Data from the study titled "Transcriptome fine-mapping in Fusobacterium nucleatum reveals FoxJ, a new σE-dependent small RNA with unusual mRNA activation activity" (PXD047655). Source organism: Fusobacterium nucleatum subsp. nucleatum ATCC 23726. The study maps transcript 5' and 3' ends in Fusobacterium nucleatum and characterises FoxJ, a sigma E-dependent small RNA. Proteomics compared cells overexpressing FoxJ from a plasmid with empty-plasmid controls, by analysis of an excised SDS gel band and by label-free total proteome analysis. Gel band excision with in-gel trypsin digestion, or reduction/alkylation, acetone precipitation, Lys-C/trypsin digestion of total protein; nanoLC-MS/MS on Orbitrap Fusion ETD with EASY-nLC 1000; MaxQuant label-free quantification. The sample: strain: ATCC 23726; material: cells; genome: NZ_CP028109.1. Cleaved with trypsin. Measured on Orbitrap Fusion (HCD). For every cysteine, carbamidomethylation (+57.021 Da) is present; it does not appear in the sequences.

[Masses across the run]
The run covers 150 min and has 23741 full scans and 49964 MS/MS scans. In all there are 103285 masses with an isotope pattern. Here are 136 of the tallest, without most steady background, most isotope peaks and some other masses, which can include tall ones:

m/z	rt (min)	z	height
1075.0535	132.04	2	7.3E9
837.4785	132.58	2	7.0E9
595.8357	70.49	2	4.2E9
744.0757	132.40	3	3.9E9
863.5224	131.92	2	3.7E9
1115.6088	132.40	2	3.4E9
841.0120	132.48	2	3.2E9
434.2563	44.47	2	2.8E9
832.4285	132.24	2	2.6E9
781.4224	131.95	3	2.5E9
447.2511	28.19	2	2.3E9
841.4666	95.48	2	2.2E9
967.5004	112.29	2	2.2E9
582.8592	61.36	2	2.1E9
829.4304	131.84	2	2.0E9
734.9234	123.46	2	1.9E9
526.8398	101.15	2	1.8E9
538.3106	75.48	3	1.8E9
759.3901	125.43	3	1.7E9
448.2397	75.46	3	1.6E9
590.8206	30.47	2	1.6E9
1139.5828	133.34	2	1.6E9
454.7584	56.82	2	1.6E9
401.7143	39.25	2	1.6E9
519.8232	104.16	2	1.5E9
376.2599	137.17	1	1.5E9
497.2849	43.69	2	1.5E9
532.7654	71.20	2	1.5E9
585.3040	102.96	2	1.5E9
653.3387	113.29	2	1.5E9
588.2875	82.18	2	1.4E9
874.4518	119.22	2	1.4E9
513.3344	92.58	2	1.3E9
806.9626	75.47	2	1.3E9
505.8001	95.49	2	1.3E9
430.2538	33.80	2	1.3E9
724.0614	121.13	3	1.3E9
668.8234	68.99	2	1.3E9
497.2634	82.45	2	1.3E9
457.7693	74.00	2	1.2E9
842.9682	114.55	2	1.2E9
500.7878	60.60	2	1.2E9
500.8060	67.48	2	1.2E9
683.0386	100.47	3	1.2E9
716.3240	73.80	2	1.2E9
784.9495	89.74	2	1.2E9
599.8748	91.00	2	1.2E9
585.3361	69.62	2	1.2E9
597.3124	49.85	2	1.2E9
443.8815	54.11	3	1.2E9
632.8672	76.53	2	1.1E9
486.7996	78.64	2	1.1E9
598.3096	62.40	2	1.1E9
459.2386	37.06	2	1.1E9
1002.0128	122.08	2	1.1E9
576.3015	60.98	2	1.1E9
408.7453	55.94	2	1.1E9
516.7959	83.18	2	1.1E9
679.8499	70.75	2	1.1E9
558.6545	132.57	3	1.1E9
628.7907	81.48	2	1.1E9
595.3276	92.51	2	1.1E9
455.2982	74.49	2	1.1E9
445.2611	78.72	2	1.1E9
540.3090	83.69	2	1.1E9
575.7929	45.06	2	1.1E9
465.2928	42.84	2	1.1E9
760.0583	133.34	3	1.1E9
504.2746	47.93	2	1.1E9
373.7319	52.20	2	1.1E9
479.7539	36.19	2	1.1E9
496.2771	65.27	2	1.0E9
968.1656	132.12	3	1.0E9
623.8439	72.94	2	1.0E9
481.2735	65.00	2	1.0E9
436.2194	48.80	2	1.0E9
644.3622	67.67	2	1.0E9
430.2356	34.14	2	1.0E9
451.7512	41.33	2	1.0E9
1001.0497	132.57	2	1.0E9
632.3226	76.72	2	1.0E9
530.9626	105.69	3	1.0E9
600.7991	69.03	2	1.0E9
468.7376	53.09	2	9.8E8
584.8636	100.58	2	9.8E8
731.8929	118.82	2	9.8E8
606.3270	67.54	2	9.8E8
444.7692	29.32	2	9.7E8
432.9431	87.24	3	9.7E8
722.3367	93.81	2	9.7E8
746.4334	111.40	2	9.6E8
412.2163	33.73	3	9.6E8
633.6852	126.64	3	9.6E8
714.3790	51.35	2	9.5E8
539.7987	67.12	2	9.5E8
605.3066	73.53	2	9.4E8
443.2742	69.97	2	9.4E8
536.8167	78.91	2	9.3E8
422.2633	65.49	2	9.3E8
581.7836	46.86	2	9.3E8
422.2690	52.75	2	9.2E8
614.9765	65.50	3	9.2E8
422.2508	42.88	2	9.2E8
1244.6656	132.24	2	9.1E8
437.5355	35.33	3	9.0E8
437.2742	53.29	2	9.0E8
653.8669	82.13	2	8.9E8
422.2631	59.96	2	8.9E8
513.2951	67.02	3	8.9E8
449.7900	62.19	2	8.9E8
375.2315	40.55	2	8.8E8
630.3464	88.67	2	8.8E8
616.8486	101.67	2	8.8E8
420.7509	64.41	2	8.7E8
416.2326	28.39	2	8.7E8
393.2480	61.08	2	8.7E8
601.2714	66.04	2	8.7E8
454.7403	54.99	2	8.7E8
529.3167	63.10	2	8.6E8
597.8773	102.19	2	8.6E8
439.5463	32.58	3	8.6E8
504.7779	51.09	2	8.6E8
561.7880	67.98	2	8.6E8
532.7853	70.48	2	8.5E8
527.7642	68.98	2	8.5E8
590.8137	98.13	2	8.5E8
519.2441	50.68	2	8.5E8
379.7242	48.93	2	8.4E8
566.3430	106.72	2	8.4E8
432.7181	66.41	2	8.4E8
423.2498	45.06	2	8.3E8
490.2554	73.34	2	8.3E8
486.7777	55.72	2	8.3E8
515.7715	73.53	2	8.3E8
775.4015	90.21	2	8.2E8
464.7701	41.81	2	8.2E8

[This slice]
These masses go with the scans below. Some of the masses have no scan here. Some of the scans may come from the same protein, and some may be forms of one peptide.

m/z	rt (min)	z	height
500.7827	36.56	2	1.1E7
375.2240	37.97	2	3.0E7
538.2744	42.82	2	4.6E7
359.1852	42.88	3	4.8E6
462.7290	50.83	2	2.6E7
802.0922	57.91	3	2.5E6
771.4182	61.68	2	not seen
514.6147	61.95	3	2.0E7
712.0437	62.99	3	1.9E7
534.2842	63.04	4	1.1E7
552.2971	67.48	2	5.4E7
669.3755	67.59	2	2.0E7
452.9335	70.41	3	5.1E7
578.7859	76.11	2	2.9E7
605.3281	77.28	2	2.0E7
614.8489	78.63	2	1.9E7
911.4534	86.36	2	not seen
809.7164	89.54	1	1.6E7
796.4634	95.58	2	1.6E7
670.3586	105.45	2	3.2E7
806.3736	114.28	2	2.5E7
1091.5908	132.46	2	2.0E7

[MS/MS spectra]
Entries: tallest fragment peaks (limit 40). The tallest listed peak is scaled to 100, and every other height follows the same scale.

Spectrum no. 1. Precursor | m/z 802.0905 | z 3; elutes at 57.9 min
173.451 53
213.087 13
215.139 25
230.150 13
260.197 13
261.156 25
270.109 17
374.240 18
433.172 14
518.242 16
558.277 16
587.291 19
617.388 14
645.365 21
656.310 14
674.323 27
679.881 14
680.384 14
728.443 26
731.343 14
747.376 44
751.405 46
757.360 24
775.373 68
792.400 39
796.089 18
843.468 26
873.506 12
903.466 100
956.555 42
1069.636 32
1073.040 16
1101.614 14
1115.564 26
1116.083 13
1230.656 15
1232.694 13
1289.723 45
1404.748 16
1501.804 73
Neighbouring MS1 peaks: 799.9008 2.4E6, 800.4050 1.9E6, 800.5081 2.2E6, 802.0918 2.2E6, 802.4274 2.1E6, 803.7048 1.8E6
Fragment matches: {"213.087": "internal PD", "230.150": "internal TK", "260.197": "y2", "270.109": "internal PDG", "433.172": "internal PDGY", "558.277": "b11²⁺", "587.291": "b6", "645.365": "y11²⁺", "656.310": "b7-H2O", "674.323": "b7", "728.443": "y6", "747.376": "a8", "751.405": "y13²⁺", "757.360": "b8-H2O", "775.373": "b8", "796.089": "precursor-H2O³⁺", "843.468": "y7", "903.466": "b9", "956.555": "y8", "1069.636": "y9", "1073.040": "b20²⁺", "1232.694": "y10", "1289.723": "y11", "1404.748": "y12", "1501.804": "y13"}
Suggested sequence: NRGGTTSTKPDGYLLDRPSQLK (0.98)
Protein: Organic solvent tolerance protein OstA (HMPREF0397_0253, D5RAL8)
Looks chimeric with: EIKEEVLKEEINK (2+, m/z 800.94): y2 261.156, y3 374.240, y7 873.506, y9 1101.614, y10 1230.656

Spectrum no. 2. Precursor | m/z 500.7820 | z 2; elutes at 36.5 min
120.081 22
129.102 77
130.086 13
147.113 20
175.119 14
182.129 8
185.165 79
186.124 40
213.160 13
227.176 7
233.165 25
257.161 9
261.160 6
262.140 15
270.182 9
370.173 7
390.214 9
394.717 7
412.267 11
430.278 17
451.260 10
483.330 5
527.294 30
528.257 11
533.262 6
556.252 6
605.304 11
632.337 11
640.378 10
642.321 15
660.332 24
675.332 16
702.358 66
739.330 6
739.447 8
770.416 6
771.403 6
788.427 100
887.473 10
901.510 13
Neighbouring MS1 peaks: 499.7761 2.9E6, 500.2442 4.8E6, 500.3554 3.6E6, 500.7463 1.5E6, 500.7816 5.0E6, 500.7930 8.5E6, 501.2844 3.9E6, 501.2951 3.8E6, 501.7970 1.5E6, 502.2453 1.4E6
Fragment matches: {"129.102": "y1-H2O", "130.086": "y1-NH3", "147.113": "y1", "390.214": "y3", "605.304": "y5", "702.358": "y6", "887.473": "y8"}
Suggested sequence: IGKPSQGWK (0.99)
Protein: Organic solvent tolerance protein OstA (HMPREF0397_0253, D5RAL8)

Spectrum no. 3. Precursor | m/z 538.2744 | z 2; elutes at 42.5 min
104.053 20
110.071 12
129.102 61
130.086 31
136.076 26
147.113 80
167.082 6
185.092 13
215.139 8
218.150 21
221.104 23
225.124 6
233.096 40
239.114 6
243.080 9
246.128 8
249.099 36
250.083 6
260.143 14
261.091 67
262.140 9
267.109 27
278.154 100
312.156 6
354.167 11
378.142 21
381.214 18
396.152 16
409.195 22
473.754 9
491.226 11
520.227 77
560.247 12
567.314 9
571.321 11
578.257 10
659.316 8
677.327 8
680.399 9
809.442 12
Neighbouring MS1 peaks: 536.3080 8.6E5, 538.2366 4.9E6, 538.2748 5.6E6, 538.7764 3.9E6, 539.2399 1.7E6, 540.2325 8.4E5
Fragment matches: {"110.071": "H immonium", "129.102": "y1-H2O", "130.086": "y1-NH3", "136.076": "Y immonium", "147.113": "y1", "218.150": "y2", "239.114": "a2", "249.099": "b2-H2O", "267.109": "b2", "378.142": "b3-H2O", "381.214": "y3", "396.152": "b3", "473.754": "y8²⁺", "491.226": "b4-H2O", "567.314": "y5", "578.257": "b5-H2O", "677.327": "b6-H2O", "680.399": "y6", "809.442": "y7"}
Suggested sequence: EHELSVYAK (0.99)
Protein: Organic solvent tolerance protein OstA (HMPREF0397_0253, D5RAL8)

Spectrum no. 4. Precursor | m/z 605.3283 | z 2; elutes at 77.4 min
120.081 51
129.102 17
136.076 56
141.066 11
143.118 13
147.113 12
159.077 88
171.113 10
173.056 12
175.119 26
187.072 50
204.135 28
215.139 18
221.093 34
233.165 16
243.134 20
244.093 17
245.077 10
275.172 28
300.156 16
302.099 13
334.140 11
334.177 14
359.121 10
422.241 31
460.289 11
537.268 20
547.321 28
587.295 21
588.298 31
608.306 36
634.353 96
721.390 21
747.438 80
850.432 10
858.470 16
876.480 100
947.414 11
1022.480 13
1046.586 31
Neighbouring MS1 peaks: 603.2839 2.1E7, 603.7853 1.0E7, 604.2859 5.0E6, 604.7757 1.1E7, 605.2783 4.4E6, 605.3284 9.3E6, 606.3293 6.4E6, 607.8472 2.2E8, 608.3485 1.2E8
Fragment matches: {"136.076": "Y immonium", "141.066": "internal SA-H2O", "143.118": "internal GI-CO", "159.077": "internal SA", "171.113": "internal GI", "175.119": "y1", "215.139": "internal TI", "221.093": "b2", "243.134": "internal IE", "300.156": "internal GIE", "334.177": "b3", "460.289": "y4", "547.321": "y5", "634.353": "y6", "747.438": "y7", "858.470": "y8-H2O", "876.480": "y8", "1046.586": "y10"}
Suggested sequence: YGIELSSATIR (0.99)
Protein: Heat-inducible transcription repressor HrcA (hrcA, Q8RH08)

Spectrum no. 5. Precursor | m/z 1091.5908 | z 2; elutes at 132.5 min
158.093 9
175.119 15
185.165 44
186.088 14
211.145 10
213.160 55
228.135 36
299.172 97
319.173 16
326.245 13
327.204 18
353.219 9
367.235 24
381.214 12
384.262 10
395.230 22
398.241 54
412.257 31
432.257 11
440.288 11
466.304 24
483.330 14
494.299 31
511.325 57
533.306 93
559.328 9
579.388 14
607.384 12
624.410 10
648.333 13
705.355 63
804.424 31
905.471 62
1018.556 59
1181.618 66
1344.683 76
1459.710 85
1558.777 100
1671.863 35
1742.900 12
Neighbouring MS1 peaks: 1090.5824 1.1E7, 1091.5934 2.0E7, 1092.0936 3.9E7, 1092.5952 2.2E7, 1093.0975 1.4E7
Fragment matches: {"158.093": "y1-NH3", "175.119": "y1", "185.165": "a2", "186.088": "internal NA", "213.160": "b2", "228.135": "internal LN", "299.172": "internal LNA", "319.173": "y3", "326.245": "b3", "327.204": "internal VLN", "398.241": "internal VLNA", "412.257": "internal LNAI", "432.257": "y4", "440.288": "b4", "483.330": "a5", "494.299": "b5-NH3", "511.325": "b5", "533.306": "y5", "607.384": "b6-NH3", "624.410": "b6", "648.333": "y6", "705.355": "y7", "804.424": "y8", "905.471": "y9", "1018.556": "y10", "1181.618": "y11", "1344.683": "y12", "1459.710": "y13", "1558.777": "y14", "1671.863": "y15", "1742.900": "y16"}
Suggested sequence: LVLNAIVDYYLTVGDTIGSR (0.99)
Protein: Heat-inducible transcription repressor HrcA (hrcA, Q8RH08)

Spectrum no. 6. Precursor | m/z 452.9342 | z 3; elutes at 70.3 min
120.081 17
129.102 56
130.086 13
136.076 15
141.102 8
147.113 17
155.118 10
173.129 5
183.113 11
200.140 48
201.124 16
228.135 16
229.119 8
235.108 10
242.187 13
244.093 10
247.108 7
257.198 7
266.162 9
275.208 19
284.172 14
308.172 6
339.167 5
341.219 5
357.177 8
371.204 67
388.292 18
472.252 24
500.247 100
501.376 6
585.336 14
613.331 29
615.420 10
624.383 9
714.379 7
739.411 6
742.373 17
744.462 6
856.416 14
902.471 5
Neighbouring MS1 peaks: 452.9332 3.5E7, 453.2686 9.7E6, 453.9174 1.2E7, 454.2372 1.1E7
Fragment matches: {"120.081": "b2-NH3²⁺", "129.102": "y1-H2O", "130.086": "y1-NH3", "147.113": "y1", "200.140": "internal NI-CO", "228.135": "internal NI", "242.187": "internal LK", "244.093": "internal EN", "257.198": "y2-H2O", "275.208": "y2", "339.167": "internal LEN-H2O", "341.219": "internal NIL", "357.177": "internal LEN", "371.204": "b3", "388.292": "y3", "472.252": "a4", "500.247": "b4", "501.376": "y4", "585.336": "a5", "613.331": "b5", "615.420": "y5", "714.379": "a6", "742.373": "b6", "744.462": "y6", "856.416": "b7"}
Suggested sequence: RVDELENILKK (0.99)
Protein: Heat-inducible transcription repressor HrcA (hrcA, Q8RH08)

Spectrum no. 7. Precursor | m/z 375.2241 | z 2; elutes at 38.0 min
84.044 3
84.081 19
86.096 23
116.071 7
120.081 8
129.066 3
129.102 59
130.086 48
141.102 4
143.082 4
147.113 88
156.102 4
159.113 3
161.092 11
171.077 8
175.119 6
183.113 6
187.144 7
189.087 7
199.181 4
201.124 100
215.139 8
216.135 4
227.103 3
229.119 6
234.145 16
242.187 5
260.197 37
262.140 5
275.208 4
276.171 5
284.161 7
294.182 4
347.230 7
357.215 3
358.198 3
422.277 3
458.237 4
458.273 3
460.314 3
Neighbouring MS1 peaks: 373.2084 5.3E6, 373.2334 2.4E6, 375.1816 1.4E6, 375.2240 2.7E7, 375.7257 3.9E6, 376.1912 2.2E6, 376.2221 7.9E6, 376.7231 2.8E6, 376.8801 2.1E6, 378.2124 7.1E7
Fragment matches: {"84.081": "K-NH3 immonium", "86.096": "L/I immonium", "129.102": "y1-H2O", "130.086": "y1-NH3", "147.113": "y1", "161.092": "a2", "171.077": "b2-H2O", "189.087": "b2", "216.135": "y2-H2O", "234.145": "y2", "262.140": "a3", "347.230": "y3", "460.314": "y4"}
Suggested sequence: TSTLLSK (0.98)
Protein: Heat-inducible transcription repressor HrcA (hrcA, Q8RH08)

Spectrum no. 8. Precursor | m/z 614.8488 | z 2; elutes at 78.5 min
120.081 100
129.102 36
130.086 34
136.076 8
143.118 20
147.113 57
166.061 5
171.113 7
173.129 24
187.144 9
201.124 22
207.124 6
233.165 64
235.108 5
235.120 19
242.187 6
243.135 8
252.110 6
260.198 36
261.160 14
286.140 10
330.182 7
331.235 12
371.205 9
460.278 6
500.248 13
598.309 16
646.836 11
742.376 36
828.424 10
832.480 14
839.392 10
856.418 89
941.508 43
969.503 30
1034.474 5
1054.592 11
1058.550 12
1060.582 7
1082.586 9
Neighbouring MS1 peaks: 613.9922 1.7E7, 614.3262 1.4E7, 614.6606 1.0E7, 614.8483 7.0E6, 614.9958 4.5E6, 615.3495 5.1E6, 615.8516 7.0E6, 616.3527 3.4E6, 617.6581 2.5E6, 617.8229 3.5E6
Compared with scan 6, this peptide measures about 128.10 Da lighter. The peaks in common include that scan's b3, b4, b6, b7 and y1. Moved by the same mass: scan 6's y3 to 260.198 (y2 here).
Fragment matches: {"129.102": "y1-H2O", "130.086": "y1-NH3", "147.113": "y1", "242.187": "y2-H2O", "260.198": "y2", "371.205": "b3", "500.248": "b4", "742.376": "b6", "828.424": "a7", "839.392": "b7-NH3", "856.418": "b7", "941.508": "a8", "969.503": "b8", "1054.592": "a9", "1082.586": "b9"}
Suggested sequence: RVDELENILK (0.99)
Protein: Heat-inducible transcription repressor HrcA (hrcA, Q8RH08)

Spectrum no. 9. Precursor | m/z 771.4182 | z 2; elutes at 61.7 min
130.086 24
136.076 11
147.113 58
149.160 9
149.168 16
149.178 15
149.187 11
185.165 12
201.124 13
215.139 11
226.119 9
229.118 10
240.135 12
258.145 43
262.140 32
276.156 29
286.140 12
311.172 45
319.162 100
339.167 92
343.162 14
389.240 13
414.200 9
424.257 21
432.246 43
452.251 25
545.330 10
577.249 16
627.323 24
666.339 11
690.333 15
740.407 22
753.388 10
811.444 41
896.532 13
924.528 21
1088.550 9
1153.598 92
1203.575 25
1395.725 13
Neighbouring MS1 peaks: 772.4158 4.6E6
Fragment matches: {"130.086": "y1-NH3", "147.113": "y1", "258.145": "y2-H2O", "276.156": "y2", "343.162": "internal IND", "389.240": "y3", "414.200": "internal AIND", "627.323": "b5", "740.407": "b6", "811.444": "b7", "896.532": "a8", "924.528": "b8", "1153.598": "b10", "1395.725": "b12"}
Suggested sequence: IRNNEIAINDIEK (0.99)
Protein: Heat-inducible transcription repressor HrcA (hrcA, Q8RH08)

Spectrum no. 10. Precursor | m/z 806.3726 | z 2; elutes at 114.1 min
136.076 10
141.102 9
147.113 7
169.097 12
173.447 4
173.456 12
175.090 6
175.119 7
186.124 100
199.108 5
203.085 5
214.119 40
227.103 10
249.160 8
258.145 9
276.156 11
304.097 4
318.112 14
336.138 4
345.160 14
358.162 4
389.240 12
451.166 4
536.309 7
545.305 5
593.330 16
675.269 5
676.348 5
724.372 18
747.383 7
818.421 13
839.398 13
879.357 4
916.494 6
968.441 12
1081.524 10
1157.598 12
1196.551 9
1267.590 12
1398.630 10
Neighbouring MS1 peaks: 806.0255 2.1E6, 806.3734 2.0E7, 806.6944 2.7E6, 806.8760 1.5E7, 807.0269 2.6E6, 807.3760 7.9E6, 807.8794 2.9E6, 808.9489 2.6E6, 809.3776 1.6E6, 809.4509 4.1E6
Fragment matches: {"147.113": "y1", "175.090": "internal MA-CO", "186.124": "a2", "203.085": "internal MA", "214.119": "b2", "258.145": "y2-H2O", "276.156": "y2", "304.097": "internal DMG", "318.112": "internal MAD", "336.138": "internal MGF", "345.160": "b3", "358.162": "internal DLE", "389.240": "y3", "451.166": "internal DMGF", "536.309": "y4", "593.330": "y5", "724.372": "y6", "839.398": "y7", "968.441": "y8", "1081.524": "y9", "1196.551": "y10", "1267.590": "y11", "1398.630": "y12"}
Suggested sequence: NVMADLEDMGFIEK (0.99)
Protein: Heat-inducible transcription repressor HrcA (hrcA, Q8RH08)
Looks chimeric with: LCNYCSGLCMPEIAAMGALER (3+, m/z 806.03): y1 175.119, y5 545.305, y6 676.348, y7 747.383, y8 818.421, y11 1157.598

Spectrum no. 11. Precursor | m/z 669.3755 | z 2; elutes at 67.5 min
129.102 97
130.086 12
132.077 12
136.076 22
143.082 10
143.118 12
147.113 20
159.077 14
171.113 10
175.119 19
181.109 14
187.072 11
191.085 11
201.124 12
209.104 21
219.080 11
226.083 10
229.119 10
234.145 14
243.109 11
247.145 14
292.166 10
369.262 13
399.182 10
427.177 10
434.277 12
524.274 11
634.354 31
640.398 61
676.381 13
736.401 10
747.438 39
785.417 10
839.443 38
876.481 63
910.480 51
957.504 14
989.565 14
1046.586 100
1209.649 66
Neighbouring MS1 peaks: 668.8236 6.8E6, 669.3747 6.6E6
Compared with scan 4, this peptide measures about 128.09 Da heavier. Recurring here: scan 4's y1, y6, y7, y8 and y10.
Fragment matches: {"136.076": "Y immonium", "175.119": "y1", "292.166": "b2", "634.354": "y6", "747.438": "y7", "876.481": "y8", "989.565": "y9", "1046.586": "y10", "1209.649": "y11"}
Suggested sequence: KYGIELSSATIR (0.99)
Protein: Heat-inducible transcription repressor HrcA (hrcA, Q8RH08)

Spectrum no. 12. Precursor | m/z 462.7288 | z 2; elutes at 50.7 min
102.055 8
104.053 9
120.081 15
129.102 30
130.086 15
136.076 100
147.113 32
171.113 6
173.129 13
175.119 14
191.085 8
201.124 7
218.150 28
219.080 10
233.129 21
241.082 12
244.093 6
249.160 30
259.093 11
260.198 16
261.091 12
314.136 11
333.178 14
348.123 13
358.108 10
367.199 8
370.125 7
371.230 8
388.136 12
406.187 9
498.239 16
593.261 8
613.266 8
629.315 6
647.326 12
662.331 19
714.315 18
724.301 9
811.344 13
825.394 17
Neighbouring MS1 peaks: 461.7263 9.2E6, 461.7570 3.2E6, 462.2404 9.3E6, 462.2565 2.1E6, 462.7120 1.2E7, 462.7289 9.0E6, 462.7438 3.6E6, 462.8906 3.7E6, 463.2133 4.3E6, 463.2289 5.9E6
Fragment matches: {"104.053": "M immonium", "129.102": "y1-H2O", "130.086": "y1-NH3", "136.076": "Y immonium", "147.113": "y1", "314.136": "internal PTD", "348.123": "internal TDM", "367.199": "y3", "406.187": "y7²⁺", "498.239": "y4", "613.266": "y5", "714.315": "y6"}
Suggested sequence: IPTDMGYK (0.99)
Protein: Heat-inducible transcription repressor HrcA (hrcA, Q8RH08)

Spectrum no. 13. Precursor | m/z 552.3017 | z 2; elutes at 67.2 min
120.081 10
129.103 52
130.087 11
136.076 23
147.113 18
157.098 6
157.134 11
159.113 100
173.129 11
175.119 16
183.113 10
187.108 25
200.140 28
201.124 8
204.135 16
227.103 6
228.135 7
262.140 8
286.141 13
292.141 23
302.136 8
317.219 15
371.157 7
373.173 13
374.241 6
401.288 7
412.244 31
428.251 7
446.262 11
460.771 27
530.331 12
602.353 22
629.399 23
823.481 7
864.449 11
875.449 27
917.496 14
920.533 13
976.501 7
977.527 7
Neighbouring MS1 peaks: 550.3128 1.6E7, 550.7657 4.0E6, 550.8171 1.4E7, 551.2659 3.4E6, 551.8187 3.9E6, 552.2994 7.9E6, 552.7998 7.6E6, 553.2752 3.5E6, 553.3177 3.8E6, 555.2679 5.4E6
Fragment matches: {"129.103": "y1-H2O", "130.087": "y1-NH3", "147.113": "y1", "159.113": "a2", "187.108": "b2", "204.135": "y2", "286.141": "internal GVE", "302.136": "b3", "317.219": "y3", "371.157": "b4-H2O", "373.173": "internal DSIG", "428.251": "y4-H2O", "446.262": "y4", "602.353": "y6", "917.496": "y9"}
Suggested sequence: SVDSIGVEIGK (0.99)
Protein: Organic solvent tolerance protein OstA (HMPREF0397_0253, D5RAL8)

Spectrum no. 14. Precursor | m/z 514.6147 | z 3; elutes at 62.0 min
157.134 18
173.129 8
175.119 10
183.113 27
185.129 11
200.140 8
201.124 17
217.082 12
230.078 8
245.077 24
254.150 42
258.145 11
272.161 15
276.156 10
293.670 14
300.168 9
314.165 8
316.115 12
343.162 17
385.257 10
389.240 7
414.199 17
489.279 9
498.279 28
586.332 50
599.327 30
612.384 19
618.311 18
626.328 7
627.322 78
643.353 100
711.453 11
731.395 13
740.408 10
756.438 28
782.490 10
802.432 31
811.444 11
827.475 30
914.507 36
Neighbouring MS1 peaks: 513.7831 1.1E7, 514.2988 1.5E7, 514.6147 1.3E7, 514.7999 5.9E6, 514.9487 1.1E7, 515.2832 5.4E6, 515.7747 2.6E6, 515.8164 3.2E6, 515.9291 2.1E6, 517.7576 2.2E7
Same neutral mass as scan 9, in a different charge state and at about the same time. The peaks in common include scan 9's b5, b6, b7, y2 and y3.
Fragment matches: {"258.145": "y2-H2O", "276.156": "y2", "314.165": "b5²⁺", "343.162": "internal IND", "389.240": "y3", "414.199": "internal AIND", "498.279": "b4", "599.327": "a5", "618.311": "y5", "627.322": "b5", "731.395": "y6", "740.408": "b6", "802.432": "y7", "811.444": "b7"}
Suggested sequence: IRNNEIAINDIEK (0.99)
Protein: Heat-inducible transcription repressor HrcA (hrcA, Q8RH08)
Looks chimeric with: ISALGPGGLSR (2+, m/z 514.30): y1 175.119, b2 201.124, b3 272.161, y5 489.279, y6 586.332, y7 643.353, y8 756.438, y9 827.475, y10 914.507

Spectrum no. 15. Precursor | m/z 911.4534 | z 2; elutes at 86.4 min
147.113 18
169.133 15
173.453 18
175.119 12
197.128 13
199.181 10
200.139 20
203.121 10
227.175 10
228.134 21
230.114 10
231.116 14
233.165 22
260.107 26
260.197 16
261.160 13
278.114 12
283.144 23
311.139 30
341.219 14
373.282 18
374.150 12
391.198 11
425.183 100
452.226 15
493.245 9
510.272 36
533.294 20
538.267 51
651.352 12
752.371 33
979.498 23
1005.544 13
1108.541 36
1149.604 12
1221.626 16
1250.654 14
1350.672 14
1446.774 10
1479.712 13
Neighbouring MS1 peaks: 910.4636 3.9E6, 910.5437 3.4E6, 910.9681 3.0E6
Fragment matches: {"175.119": "y1", "197.128": "b2-H2O", "452.226": "y3", "752.371": "y6", "979.498": "y8", "1108.541": "y9", "1221.626": "y10", "1350.672": "y11", "1479.712": "y12"}
Suggested sequence: ITQEEIENISNVYNR (0.99)
Protein: Heat-inducible transcription repressor HrcA (hrcA, Q8RH08)

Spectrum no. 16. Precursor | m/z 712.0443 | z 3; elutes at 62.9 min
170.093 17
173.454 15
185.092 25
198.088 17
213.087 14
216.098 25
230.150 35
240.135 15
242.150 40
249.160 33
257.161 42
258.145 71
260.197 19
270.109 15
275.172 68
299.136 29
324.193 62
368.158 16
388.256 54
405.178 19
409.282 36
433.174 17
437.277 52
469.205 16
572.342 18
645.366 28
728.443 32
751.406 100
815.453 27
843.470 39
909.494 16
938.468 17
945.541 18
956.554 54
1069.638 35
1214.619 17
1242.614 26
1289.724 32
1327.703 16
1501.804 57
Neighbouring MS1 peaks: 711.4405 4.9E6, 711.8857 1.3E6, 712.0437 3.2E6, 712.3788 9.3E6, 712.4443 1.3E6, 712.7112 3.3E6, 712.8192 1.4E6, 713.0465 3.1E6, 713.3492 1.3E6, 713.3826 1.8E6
Compared with scan 1, this peptide measures about 270.14 Da lighter. Recurring here: scan 1's y6, y7, y8, y9, y11, y11²⁺, y13 and y13²⁺.
Fragment matches: {"185.092": "internal PS", "198.088": "b3-H2O", "213.087": "internal PD", "216.098": "b3", "230.150": "internal TK", "242.150": "internal QL", "260.197": "y2", "270.109": "internal PDG", "299.136": "b4-H2O", "388.256": "y3", "433.174": "internal PDGY", "572.342": "y5", "645.366": "y11²⁺", "728.443": "y6", "751.406": "y13²⁺", "815.453": "y14²⁺", "843.470": "y7", "909.494": "y16²⁺", "956.554": "y8", "1069.638": "y9", "1289.724": "y11", "1501.804": "y13"}
Suggested sequence: GGTTSTKPDGYLLDRPSQLK (0.99)
Protein: Organic solvent tolerance protein OstA (HMPREF0397_0253, D5RAL8)

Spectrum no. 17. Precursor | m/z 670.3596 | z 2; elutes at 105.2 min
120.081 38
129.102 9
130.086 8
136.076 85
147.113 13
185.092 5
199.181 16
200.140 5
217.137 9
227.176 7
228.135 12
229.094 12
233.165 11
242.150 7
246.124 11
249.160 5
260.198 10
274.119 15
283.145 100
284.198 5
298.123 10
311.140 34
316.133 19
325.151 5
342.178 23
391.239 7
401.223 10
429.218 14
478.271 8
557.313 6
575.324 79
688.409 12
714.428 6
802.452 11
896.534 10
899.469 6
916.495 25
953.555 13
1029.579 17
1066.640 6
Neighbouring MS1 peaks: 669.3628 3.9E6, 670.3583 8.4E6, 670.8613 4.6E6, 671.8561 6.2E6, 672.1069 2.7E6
Fragment matches: {"120.081": "F immonium", "129.102": "y1-H2O", "130.086": "y1-NH3", "136.076": "Y immonium", "147.113": "y1", "185.092": "internal PS", "200.140": "internal IN-CO", "228.135": "internal IN", "229.094": "internal NN", "260.198": "y2", "283.145": "a2", "298.123": "internal PSM-H2O", "311.140": "b2", "316.133": "internal PSM", "342.178": "internal INN", "391.239": "y3", "429.218": "internal LPSM", "478.271": "y4", "557.313": "y5-H2O", "575.324": "y5", "688.409": "y6", "802.452": "y7", "899.469": "y8-NH3", "916.495": "y8", "1029.579": "y9"}
Suggested sequence: YFINNLPSMLK (0.99)
Protein: Heat-inducible transcription repressor HrcA (hrcA, Q8RH08)

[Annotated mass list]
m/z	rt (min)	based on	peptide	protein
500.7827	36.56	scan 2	IGKPSQGWK	Organic solvent tolerance protein OstA (D5RAL8)
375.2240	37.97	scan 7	TSTLLSK	hrcA
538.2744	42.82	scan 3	EHELSVYAK	Organic solvent tolerance protein OstA (D5RAL8)
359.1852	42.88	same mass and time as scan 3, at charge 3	EHELSVYAK	Organic solvent tolerance protein OstA (D5RAL8)
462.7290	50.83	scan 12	IPTDMGYK	hrcA
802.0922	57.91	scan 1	NRGGTTSTKPDGYLLDRPSQLK	Organic solvent tolerance protein OstA (D5RAL8)
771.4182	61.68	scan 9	IRNNEIAINDIEK	hrcA
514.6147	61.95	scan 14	IRNNEIAINDIEK	hrcA
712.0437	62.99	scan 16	GGTTSTKPDGYLLDRPSQLK	Organic solvent tolerance protein OstA (D5RAL8)
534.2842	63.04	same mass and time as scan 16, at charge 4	GGTTSTKPDGYLLDRPSQLK	Organic solvent tolerance protein OstA (D5RAL8)
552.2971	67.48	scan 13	SVDSIGVEIGK	Organic solvent tolerance protein OstA (D5RAL8)
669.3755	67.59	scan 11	KYGIELSSATIR	hrcA
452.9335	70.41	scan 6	RVDELENILKK	hrcA
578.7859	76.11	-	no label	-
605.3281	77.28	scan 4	YGIELSSATIR	hrcA
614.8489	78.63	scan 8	RVDELENILK	hrcA
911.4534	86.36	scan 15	ITQEEIENISNVYNR	hrcA
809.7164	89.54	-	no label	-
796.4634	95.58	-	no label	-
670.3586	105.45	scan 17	YFINNLPSMLK	hrcA
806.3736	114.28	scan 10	NVMADLEDMGFIEK	hrcA
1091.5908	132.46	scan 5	LVLNAIVDYYLTVGDTIGSR	hrcA

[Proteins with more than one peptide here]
- Scans 1, 2, 3, 13 and 16: 5 peptides of Organic solvent tolerance protein OstA (HMPREF0397_0253, D5RAL8). These scans cover residues 1047-1064, 1087-1097 and 1144-1165 of its 1168 residues.
- Scans 4, 5, 6, 7, 8, 9, 10, 11, 12, 14, 15 and 17: 11 peptides of Heat-inducible transcription repressor HrcA (hrcA, Q8RH08). These scans cover residues 20-39, 44-69, 77-84, 96-128, 197-209 and 230-240 of its 351 residues.